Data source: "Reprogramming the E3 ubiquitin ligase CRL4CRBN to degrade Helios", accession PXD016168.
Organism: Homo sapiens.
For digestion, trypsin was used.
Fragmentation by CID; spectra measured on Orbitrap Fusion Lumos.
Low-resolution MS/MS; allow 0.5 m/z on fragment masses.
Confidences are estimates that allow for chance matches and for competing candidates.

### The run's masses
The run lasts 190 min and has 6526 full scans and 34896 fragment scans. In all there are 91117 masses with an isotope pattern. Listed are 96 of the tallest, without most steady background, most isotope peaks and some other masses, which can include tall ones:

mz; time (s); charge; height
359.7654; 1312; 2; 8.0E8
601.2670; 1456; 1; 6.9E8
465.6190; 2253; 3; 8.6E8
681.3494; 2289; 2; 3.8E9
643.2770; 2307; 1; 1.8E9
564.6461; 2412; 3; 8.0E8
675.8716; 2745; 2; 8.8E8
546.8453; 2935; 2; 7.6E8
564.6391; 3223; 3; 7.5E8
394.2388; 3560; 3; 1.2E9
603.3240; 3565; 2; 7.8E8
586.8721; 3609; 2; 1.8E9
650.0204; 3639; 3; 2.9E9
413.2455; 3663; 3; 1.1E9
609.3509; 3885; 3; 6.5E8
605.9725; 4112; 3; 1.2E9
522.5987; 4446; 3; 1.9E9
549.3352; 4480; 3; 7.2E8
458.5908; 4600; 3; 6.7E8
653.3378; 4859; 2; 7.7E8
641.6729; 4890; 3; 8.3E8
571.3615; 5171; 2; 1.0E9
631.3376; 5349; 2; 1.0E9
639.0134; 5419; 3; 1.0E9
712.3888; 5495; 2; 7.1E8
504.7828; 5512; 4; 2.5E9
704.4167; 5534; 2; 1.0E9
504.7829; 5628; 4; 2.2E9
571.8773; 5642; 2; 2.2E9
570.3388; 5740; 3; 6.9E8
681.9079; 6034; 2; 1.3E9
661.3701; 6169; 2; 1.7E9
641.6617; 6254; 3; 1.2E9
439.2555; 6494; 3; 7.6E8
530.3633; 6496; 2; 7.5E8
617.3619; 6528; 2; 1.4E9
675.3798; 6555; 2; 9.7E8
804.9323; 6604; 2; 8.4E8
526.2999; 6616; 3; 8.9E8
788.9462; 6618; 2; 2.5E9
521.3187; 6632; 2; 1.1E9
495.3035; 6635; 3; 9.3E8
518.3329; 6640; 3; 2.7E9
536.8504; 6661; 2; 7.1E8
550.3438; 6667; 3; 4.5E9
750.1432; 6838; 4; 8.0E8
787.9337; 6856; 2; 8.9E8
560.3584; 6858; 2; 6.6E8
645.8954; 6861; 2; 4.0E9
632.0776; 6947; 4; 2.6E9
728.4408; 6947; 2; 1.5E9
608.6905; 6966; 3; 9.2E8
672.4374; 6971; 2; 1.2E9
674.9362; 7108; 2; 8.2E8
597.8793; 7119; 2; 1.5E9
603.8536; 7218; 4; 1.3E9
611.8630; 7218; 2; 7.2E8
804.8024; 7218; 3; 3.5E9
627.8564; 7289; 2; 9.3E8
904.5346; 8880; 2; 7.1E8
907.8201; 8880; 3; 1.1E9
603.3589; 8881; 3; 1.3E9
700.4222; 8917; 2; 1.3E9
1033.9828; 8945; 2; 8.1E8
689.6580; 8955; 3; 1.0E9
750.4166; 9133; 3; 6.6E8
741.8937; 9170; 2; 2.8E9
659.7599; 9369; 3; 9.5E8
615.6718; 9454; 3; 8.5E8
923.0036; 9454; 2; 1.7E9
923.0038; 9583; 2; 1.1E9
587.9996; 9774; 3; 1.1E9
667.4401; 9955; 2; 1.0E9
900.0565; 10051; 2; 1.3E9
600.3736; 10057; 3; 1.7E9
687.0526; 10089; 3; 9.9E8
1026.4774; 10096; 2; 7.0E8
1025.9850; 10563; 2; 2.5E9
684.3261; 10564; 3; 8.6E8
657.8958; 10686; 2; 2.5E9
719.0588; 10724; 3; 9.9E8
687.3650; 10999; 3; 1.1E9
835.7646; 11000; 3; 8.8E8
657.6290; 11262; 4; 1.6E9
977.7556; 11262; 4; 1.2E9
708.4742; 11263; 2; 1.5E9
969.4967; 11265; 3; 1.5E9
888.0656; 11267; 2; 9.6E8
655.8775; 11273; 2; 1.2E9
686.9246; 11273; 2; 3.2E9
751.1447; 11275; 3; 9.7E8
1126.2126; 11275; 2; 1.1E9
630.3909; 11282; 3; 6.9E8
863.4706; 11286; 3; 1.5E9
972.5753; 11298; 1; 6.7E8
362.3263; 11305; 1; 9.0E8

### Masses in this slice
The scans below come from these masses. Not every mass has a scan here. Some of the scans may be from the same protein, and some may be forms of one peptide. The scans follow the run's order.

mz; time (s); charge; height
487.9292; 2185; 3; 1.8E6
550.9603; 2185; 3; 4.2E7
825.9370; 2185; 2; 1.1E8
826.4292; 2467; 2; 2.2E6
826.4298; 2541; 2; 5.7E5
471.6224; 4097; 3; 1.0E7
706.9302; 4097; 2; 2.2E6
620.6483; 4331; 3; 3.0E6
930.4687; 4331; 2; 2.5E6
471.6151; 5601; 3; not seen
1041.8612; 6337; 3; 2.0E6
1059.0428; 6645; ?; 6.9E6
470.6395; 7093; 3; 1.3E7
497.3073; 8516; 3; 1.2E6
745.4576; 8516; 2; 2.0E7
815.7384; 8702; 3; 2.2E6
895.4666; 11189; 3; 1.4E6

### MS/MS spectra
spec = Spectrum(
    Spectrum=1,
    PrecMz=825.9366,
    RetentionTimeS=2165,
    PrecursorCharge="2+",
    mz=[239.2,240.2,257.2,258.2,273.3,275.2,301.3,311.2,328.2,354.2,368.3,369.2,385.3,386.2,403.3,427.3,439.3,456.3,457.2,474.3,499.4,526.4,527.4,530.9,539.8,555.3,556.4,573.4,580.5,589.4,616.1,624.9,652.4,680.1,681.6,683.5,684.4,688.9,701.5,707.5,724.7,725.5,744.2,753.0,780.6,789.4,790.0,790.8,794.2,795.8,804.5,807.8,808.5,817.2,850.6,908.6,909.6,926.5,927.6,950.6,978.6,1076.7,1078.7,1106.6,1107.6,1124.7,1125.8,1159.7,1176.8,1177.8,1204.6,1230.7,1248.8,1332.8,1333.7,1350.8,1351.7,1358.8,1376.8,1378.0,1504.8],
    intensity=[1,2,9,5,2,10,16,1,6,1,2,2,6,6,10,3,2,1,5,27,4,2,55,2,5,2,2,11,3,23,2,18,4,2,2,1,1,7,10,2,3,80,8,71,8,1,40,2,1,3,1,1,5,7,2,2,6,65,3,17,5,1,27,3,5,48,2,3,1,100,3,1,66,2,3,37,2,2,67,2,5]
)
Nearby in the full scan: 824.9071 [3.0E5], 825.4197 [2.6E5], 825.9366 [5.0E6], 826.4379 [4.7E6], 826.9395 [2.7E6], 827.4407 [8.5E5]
Fragment ions: {"1177.8": "b9", "725.5": "b5", "1376.8": "b11", "1248.8": "b10", "926.5": "y8", "527.4": "b3", "1124.7": "y10", "1350.8": "y12", "1078.7": "b8", "474.3": "y4", "950.6": "b7", "301.3": "b1", "573.4": "y5", "403.3": "y3", "701.5": "y6", "275.2": "y2", "257.2": "y2-H2O", "817.2": "precursor-H2O++", "385.3": "y3-H2O", "909.6": "y8-NH3", "457.2": "y4-NH3", "1504.8": "b12", "1107.6": "y10-NH3", "499.4": "a3", "1106.6": "y10-H2O", "1159.7": "b9-H2O", "927.6": "y8 isotope", "1333.7": "y12-NH3", "1351.7": "y12 isotope", "707.5": "b5-H2O", "273.3": "a1", "1332.8": "y12-H2O", "1378.0": "b11 isotope", "556.4": "y5-NH3", "1125.8": "y10 isotope", "1358.8": "b11-H2O", "1230.7": "b10-H2O", "804.5": "b6-H2O"}
ID: (tmt)-APEPTPQQVAQQQ (99%)
Protein: Chromodomain-helicase-DNA-binding protein 4 (CHD4, Q14839)

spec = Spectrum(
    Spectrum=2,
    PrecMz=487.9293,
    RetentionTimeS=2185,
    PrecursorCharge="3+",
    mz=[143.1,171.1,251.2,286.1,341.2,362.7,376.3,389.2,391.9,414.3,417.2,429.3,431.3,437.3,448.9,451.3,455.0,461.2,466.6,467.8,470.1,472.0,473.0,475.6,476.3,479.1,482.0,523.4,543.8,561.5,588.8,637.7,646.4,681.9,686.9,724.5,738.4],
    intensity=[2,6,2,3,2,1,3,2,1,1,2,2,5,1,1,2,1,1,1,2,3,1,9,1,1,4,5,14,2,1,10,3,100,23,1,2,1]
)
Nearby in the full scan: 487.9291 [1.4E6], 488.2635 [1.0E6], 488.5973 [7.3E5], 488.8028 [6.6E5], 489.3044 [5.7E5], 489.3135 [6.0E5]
Fragment ions: {"646.4": "y9++", "681.9": "y10++", "523.4": "y7++", "588.8": "y8++", "171.1": "b2", "482.0": "precursor-H2O+++", "376.3": "y1", "286.1": "b3", "470.1": "b5-H2O", "724.5": "y4", "543.8": "b10++", "738.4": "b7"}
ID: VADMALHYANK(tmt) (99%)
Protein: T-complex protein 1 subunit theta (CCT8, P50990)

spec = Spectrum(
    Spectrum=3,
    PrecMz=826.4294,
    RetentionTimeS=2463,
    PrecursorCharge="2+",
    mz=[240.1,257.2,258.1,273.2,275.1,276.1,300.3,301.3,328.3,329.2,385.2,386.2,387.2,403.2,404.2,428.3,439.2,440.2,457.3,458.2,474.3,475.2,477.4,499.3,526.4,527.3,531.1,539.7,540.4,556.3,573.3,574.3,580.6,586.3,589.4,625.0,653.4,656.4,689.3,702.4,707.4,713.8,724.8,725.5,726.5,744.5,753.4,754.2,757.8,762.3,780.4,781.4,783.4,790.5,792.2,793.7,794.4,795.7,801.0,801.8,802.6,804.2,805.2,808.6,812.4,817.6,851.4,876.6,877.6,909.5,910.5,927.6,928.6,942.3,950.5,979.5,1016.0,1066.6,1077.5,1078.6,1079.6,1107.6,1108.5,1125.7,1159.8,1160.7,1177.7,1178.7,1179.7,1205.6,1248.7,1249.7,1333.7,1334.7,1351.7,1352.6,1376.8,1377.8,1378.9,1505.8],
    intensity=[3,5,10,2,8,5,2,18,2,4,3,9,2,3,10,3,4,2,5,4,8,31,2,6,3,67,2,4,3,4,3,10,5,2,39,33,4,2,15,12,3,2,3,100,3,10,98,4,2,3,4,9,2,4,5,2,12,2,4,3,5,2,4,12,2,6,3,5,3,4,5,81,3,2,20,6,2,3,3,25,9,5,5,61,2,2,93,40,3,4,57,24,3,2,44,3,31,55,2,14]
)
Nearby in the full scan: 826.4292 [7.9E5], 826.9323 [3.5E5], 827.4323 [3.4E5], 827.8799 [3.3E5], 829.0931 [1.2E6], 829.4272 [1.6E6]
Relative to scan 1, this peptide measures about 0.99 Da heavier. Recurring here: that scan's b1, b3, b5, b7, b8, b9, b10 and y2.
Fragment ions: {"725.5": "b5", "1177.7": "b9", "927.6": "y8", "527.3": "b3", "1125.7": "y10", "1248.7": "b10", "1377.8": "b11", "1351.7": "y12", "1178.7": "b9 isotope", "475.2": "y4", "1078.6": "b8", "1249.7": "b10 isotope", "950.5": "b7", "301.3": "b1", "1505.8": "b12", "794.4": "a6", "702.4": "y6", "258.1": "y2-NH3", "574.3": "y5", "404.2": "y3", "386.2": "y3-H2O", "1079.6": "b8 isotope", "275.1": "y2", "817.6": "precursor-H2O++", "499.3": "a3", "910.5": "y8-NH3", "257.2": "y2-H2O", "1107.6": "y10-H2O", "457.3": "y4-H2O", "909.5": "y8-H2O", "556.3": "y5-H2O", "707.4": "b5-H2O", "928.6": "y8 isotope", "1333.7": "y12-H2O", "726.5": "b5 isotope", "1352.6": "y12 isotope", "1160.7": "b9-NH3", "273.2": "a1", "1378.9": "b11 isotope", "812.4": "y7-H2O"}
ID: (tmt)-APEPTPQQVAQ(deam)QQ (85%); (tmt)-APEPTPQQVAQQ(deam)Q (10%)
Protein: Chromodomain-helicase-DNA-binding protein 4 (CHD4, Q14839)

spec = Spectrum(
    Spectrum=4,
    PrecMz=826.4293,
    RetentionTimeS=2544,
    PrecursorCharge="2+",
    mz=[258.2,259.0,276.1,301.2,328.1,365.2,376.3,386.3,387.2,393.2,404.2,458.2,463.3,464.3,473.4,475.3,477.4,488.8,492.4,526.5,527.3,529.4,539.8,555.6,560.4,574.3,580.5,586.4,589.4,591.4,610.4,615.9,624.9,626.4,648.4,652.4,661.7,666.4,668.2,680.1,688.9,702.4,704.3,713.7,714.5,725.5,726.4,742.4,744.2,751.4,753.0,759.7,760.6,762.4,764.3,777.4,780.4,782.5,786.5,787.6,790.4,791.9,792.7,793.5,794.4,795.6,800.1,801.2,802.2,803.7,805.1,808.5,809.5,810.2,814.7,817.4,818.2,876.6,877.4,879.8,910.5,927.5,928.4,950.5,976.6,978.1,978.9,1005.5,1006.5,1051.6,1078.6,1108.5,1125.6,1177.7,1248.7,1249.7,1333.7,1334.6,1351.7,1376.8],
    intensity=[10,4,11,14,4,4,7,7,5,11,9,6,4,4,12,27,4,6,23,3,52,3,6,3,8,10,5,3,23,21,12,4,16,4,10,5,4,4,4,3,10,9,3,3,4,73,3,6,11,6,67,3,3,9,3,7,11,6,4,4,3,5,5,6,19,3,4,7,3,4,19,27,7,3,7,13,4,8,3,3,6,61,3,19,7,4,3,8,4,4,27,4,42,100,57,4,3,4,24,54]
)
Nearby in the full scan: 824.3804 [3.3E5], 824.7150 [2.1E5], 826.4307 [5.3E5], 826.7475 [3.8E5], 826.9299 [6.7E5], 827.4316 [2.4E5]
The same precursor as scan 3. A modification may sit on another residue here, which would move the fragments between the two sites. The peaks in common include that scan's b10, y3, y4, y5, y6, y8, y10 and y12.
Fragment ions: {"1177.7": "b9", "725.5": "b5", "927.5": "y8", "1248.7": "b10", "1376.8": "b11", "527.3": "b3", "1125.6": "y10", "475.3": "y4", "1078.6": "b8", "1351.7": "y12", "950.5": "b7", "301.2": "b1", "817.4": "precursor-H2O++", "276.1": "y2", "574.3": "y5", "258.2": "y2-H2O", "702.4": "y6", "404.2": "y3", "386.3": "y3-H2O", "910.5": "y8-NH3", "1334.6": "y12-NH3", "1249.7": "b10 isotope", "726.4": "b5 isotope", "928.4": "y8 isotope", "1333.7": "y12-H2O"}
ID: (tmt)-APEPTPQQVAQQQ(deam) (90%); (tmt)-APEPTPQQVAQQ(deam)Q (10%)
Protein: Chromodomain-helicase-DNA-binding protein 4 (CHD4, Q14839)

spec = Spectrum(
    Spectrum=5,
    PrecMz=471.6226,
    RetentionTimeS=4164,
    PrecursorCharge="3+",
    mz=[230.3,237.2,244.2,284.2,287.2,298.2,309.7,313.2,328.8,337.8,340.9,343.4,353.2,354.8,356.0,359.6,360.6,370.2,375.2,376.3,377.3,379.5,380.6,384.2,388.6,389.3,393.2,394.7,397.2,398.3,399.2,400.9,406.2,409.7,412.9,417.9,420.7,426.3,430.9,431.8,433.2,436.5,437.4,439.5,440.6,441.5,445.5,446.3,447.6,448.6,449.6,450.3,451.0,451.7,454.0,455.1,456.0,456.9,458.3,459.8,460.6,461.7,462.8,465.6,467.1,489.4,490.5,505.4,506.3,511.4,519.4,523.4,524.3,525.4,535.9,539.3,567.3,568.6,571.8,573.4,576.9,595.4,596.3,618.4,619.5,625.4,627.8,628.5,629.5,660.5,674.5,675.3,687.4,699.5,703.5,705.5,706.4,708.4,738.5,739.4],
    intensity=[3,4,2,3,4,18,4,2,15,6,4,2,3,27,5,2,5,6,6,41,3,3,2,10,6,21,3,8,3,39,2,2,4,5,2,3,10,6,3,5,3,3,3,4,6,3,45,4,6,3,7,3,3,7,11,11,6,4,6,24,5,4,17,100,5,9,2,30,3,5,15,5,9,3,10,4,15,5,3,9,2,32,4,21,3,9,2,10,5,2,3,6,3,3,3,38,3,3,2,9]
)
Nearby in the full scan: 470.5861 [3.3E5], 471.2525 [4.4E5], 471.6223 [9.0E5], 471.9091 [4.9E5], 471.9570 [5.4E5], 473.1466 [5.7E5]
Fragment ions: {"465.6": "precursor-H2O+++", "376.3": "y1", "398.3": "b5++", "705.5": "y4", "595.4": "b3", "505.4": "y2", "354.8": "b4++", "618.4": "y3", "389.3": "b5-H2O++", "298.2": "b3++", "567.3": "a3", "519.4": "b7++", "535.9": "y7++", "458.3": "b2", "596.3": "b3 isotope", "708.4": "b4", "506.3": "y2 isotope", "706.4": "y4 isotope", "619.5": "y3 isotope", "377.3": "y1 isotope"}
ID: (tmt)-IDHLSIEK(tmt) (99%)
Protein: Mediator of RNA polymerase II transcription subunit 14 (MED14, O60244)

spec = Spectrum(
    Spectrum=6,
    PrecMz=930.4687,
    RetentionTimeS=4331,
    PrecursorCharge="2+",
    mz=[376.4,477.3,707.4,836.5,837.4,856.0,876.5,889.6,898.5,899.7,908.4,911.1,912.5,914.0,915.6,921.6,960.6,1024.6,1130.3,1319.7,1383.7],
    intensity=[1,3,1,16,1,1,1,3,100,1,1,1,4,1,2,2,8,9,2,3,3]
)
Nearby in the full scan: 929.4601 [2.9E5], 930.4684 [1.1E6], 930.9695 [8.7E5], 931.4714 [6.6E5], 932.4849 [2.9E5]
Fragment ions: {"836.5": "b5", "1024.6": "y7", "921.6": "precursor-H2O++", "707.4": "y4", "376.4": "y1", "837.4": "b5 isotope"}
ID: (tmt)-SC(cam)PFDGM(ox)ITETK(tmt) (90%)
Protein: T-complex protein 1 subunit theta (CCT8, P50990)

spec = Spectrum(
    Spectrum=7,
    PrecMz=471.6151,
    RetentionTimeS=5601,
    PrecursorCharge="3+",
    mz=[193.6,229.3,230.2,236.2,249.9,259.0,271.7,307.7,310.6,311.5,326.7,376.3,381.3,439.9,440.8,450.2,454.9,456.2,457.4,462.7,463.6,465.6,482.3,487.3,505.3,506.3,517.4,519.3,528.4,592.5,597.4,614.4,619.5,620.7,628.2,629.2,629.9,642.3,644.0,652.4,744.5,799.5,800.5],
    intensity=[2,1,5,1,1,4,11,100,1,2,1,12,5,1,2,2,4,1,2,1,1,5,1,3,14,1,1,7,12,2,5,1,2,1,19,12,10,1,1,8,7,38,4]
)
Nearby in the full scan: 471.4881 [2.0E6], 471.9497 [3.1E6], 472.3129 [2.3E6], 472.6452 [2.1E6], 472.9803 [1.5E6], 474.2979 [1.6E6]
Fragment ions: {"307.7": "b3++", "799.5": "y4", "505.3": "y2", "376.3": "y1", "652.4": "y3", "519.3": "b6++", "744.5": "b4-NH3", "597.4": "b3-NH3", "381.3": "b4++", "454.9": "b5++", "800.5": "y4 isotope", "487.3": "y2-H2O", "193.6": "b1++", "506.3": "y2 isotope"}
ID: (tmt)-RLDFFEK(tmt) (99%)
Protein: Casein kinase I isoform gamma-1 (CSNK1G1, Q9HCP0) (or a close relative)

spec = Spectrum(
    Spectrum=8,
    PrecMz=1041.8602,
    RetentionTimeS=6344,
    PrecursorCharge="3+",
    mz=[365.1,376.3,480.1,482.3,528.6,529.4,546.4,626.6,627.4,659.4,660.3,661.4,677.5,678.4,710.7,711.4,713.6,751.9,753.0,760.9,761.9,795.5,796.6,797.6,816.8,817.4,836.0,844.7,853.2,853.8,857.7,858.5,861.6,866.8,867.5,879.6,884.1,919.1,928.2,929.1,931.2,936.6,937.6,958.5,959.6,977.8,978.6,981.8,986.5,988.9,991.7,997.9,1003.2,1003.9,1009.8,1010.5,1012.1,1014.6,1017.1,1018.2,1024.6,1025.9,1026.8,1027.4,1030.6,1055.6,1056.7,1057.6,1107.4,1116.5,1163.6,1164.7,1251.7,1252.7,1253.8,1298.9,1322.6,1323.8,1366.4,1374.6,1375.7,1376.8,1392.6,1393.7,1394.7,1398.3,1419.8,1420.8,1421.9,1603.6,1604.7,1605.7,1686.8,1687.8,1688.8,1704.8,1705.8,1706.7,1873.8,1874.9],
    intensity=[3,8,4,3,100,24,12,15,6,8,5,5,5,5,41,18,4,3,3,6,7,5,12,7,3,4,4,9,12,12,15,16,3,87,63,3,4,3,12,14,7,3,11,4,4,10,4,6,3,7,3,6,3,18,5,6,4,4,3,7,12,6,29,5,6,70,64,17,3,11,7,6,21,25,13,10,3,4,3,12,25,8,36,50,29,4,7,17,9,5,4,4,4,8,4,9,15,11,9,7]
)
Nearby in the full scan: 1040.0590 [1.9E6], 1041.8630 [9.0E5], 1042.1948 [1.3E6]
Fragment ions: {"528.6": "y8++", "866.8": "y15++", "1055.6": "y8", "710.7": "y12++", "1392.6": "b11", "1375.7": "b11-NH3", "1251.7": "y10", "626.6": "y10++ or b4", "857.7": "y15-H2O++", "853.2": "b14++", "1374.6": "b11-H2O or b25++", "546.4": "y3", "796.6": "b6-H3PO4", "928.2": "b16-H2O++", "1704.8": "b14", "1376.8": "b11-NH3 isotope", "1687.8": "b14-NH3", "376.3": "y1", "1419.8": "y12", "797.6": "b6-H3PO4 isotope", "1163.6": "b9", "760.9": "y13++", "1164.7": "b9 isotope", "661.4": "y4", "1603.6": "b13", "958.5": "y7", "1688.8": "b14-NH3 isotope", "1604.7": "b13 isotope", "713.6": "b5", "1686.8": "b14-H2O", "861.6": "y6", "936.6": "b17-H3PO4++"}
ID: (tmt)-TPTPST(ph)PGDTQPNTPAPVPPAEDGIK(tmt) (65%); (tmt)-TPT(ph)PSTPGDTQPNTPAPVPPAEDGIK(tmt) (15%); (tmt)-TPTPS(ph)TPGDTQPNTPAPVPPAEDGIK(tmt) (10%)
Protein: Chromodomain-helicase-DNA-binding protein 4 (CHD4, Q14839)

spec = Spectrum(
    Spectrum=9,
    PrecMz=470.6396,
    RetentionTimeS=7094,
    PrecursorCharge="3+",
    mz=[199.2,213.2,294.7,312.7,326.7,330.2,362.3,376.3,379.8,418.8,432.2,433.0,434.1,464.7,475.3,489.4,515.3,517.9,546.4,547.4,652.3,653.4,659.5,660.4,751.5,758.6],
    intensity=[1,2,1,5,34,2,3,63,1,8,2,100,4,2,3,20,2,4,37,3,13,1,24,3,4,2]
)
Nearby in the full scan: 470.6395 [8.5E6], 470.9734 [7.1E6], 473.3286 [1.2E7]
Fragment ions: {"433.0": "b5++", "376.3": "y1", "546.4": "y3", "326.7": "b3++", "659.5": "y4", "489.4": "b6++", "652.3": "b3", "751.5": "b4", "517.9": "b7++", "547.4": "y3 isotope", "660.4": "y4 isotope", "515.3": "b2", "758.6": "y5", "653.4": "b3 isotope"}
ID: (tmt)-WVHVLIGK(tmt) (99%)
Protein: N-acylethanolamine-hydrolyzing acid amidase (NAAA, Q02083)

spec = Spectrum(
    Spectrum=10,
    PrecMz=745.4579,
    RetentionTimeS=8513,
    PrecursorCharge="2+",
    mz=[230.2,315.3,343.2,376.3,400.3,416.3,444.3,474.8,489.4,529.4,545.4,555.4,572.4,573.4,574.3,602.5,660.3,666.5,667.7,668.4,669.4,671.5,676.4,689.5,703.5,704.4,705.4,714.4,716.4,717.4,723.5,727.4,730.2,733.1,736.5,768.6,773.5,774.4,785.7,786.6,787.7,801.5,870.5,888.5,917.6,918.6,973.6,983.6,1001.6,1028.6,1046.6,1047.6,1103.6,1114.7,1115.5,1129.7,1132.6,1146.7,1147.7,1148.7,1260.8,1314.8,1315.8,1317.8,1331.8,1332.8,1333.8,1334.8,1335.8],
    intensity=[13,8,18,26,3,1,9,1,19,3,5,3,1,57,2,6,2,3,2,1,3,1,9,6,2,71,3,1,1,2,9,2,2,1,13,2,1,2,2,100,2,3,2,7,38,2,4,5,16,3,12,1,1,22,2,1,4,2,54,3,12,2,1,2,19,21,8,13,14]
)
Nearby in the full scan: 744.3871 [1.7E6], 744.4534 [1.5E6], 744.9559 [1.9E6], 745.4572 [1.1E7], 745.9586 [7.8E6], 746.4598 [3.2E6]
Fragment ions: {"786.6": "y5", "704.4": "b4", "573.4": "b3", "1147.7": "y8", "917.6": "y6", "376.3": "y1", "1114.7": "b8", "489.4": "y2", "343.2": "b1", "1001.6": "b7", "736.5": "precursor-H2O++", "1046.6": "y7", "444.3": "b2", "676.4": "a4", "315.3": "a1", "888.5": "b6", "602.5": "y3", "689.5": "y4", "545.4": "a3", "983.6": "b7-H2O", "973.6": "a7", "705.4": "b4 isotope", "1148.7": "y8 isotope", "555.4": "b3-H2O", "1028.6": "y7-H2O", "801.5": "b5", "787.7": "y5 isotope", "918.6": "y6 isotope", "768.6": "y5-H2O", "870.5": "b6-H2O", "1115.5": "b8 isotope", "574.3": "b3 isotope", "1129.7": "y8-H2O", "1047.6": "y7 isotope", "671.5": "y4-H2O", "416.3": "a2"}
ID: (tmt)-ITEMPSIIK(tmt) (99%)
Protein: DnaJ homolog subfamily C member 13 (DNAJC13, O75165)

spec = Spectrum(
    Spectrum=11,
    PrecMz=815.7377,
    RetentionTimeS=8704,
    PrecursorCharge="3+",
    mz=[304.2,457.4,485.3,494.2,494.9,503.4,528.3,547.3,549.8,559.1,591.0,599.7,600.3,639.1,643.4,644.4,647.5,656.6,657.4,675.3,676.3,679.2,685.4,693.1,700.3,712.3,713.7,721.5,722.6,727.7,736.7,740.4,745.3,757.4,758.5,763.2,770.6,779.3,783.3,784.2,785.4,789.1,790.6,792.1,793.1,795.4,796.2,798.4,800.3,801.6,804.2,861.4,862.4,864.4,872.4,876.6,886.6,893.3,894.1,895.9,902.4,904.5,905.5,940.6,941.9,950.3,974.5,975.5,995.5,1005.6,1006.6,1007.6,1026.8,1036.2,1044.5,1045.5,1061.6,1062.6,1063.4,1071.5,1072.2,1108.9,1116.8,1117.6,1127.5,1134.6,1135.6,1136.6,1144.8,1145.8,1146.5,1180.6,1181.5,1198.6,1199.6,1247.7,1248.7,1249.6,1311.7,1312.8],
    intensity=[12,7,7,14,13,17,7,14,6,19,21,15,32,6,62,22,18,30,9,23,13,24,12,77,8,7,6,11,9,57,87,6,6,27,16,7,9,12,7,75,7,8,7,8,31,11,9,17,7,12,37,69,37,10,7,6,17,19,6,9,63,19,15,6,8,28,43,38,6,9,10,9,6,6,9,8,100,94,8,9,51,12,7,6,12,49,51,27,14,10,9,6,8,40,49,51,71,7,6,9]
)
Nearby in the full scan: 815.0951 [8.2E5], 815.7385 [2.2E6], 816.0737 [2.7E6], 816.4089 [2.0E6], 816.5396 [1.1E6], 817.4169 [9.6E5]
Fragment ions: {"1061.6": "y8", "736.7": "b12++", "693.1": "b11++", "861.4": "y6", "902.4": "y15++", "643.4": "b4", "1247.7": "b10", "1134.6": "b9", "974.5": "y7", "1198.6": "y9", "862.4": "y6 isotope", "600.3": "y9++", "793.1": "b13++", "656.6": "y10++", "950.3": "b15++", "757.4": "b6", "675.3": "y5", "644.4": "b4 isotope", "904.5": "b7", "647.5": "y10-H2O++", "758.5": "b6 isotope", "547.3": "y4", "676.3": "y5 isotope", "304.2": "y2", "864.4": "y14-H2O++", "1044.5": "y8-NH3", "1071.5": "b17++", "1005.6": "b8", "1181.5": "y9-NH3", "700.3": "b5", "528.3": "b3", "457.4": "b2", "1311.7": "y10", "740.4": "b6-NH3", "1180.6": "y9-H2O"}
ID: (tmt)-NIADGGFTELHSLWQNEER (99%)
Protein: Chromodomain-helicase-DNA-binding protein 4 (CHD4, Q14839)

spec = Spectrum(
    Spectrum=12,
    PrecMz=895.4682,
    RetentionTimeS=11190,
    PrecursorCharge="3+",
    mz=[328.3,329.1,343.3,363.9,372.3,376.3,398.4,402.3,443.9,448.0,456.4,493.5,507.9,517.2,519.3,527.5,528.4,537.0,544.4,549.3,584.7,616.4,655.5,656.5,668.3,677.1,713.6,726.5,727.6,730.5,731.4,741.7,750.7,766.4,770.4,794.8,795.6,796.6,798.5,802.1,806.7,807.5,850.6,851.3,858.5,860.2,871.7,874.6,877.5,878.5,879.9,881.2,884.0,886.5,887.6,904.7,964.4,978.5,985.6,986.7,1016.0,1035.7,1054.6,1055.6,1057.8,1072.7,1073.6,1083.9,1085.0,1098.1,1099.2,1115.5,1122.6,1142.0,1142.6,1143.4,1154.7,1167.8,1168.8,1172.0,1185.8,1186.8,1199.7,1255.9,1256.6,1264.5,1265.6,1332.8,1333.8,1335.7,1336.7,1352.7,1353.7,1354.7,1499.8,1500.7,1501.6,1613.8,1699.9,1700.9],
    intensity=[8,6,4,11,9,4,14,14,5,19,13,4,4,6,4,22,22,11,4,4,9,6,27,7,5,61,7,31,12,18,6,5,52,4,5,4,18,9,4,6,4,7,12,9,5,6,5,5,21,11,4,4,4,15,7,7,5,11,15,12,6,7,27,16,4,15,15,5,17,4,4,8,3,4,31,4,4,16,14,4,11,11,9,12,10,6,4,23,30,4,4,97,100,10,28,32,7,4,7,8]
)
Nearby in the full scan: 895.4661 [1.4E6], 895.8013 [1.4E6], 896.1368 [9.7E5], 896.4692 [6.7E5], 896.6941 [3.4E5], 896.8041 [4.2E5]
Fragment ions: {"1353.7": "y12 isotope", "1352.7": "y12", "677.1": "y12++", "750.7": "y13++", "1500.7": "y13 isotope", "726.5": "b5", "1499.8": "y13", "1054.6": "b8-H2O or y9-NH3", "655.5": "b4", "1332.8": "b10", "877.5": "y7", "730.5": "y6", "1085.0": "b18++", "1167.8": "b9-H2O", "1072.7": "b8", "886.5": "b6", "985.6": "b7", "1168.8": "b9-H2O isotope", "402.3": "y3", "456.4": "b2", "727.6": "b5 isotope", "850.6": "y15++", "1255.9": "b21++", "363.9": "b5++", "878.5": "y7 isotope", "1185.8": "b9", "1700.9": "y15 isotope", "1699.9": "y15", "656.5": "b4 isotope", "904.7": "b15++", "887.6": "b6 isotope", "517.2": "y4", "616.4": "y5", "731.4": "y6 isotope", "1613.8": "b13", "343.3": "b1", "1335.7": "y12-NH3", "1336.7": "y12-NH3 isotope", "507.9": "y8++", "1122.6": "y10-H2O"}
ID: (tmt)-LIAQAC(cam)VSIFPDS(-h2o)GHFNVDNIR (55%); (tmt)-LIAQAC(cam)VSIFPD(-h2o)SGHFNVDNIR (30%); another sequence or form (15%)
Protein: T-complex protein 1 subunit theta (CCT8, P50990)

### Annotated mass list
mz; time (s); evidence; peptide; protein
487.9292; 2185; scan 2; VADMALHYANK(tmt); CCT8
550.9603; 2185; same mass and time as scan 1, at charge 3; (tmt)-APEPTPQQVAQQQ; CHD4
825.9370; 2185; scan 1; (tmt)-APEPTPQQVAQQQ; CHD4
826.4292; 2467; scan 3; (tmt)-APEPTPQQVAQ(deam)QQ (site uncertain); CHD4
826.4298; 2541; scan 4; (tmt)-APEPTPQQVAQQQ(deam) (site uncertain); CHD4
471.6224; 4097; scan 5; (tmt)-IDHLSIEK(tmt); MED14
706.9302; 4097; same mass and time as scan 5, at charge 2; (tmt)-IDHLSIEK(tmt); MED14
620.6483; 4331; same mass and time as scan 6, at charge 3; (tmt)-SC(cam)PFDGM(ox)ITETK(tmt); CCT8
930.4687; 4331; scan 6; (tmt)-SC(cam)PFDGM(ox)ITETK(tmt); CCT8
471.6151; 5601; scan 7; (tmt)-RLDFFEK(tmt); CSNK1G1 (or a close relative)
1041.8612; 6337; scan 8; (tmt)-TPTPST(ph)PGDTQPNTPAPVPPAEDGIK(tmt) (site uncertain); CHD4
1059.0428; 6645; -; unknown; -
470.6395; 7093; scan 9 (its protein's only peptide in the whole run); (tmt)-WVHVLIGK(tmt); NAAA (rests on one peptide)
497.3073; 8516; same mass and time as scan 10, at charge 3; (tmt)-ITEMPSIIK(tmt); DNAJC13
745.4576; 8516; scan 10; (tmt)-ITEMPSIIK(tmt); DNAJC13
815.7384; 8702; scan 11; (tmt)-NIADGGFTELHSLWQNEER; CHD4
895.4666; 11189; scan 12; (tmt)-LIAQAC(cam)VSIFPDS(-h2o)GHFNVDNIR (site uncertain); CCT8

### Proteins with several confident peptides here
- Scans 1, 3, 4, 8 and 11: 3 peptides of Chromodomain-helicase-DNA-binding protein 4 (CHD4, Q14839). These scans cover residues 1540-1565, 1699-1717 and 1900-1912 of its 1912 residues.
- Scans 2, 6 and 12: 3 peptides of T-complex protein 1 subunit theta (CCT8, P50990). These scans cover residues 182-203, 243-254 and 297-307 of its 548 residues.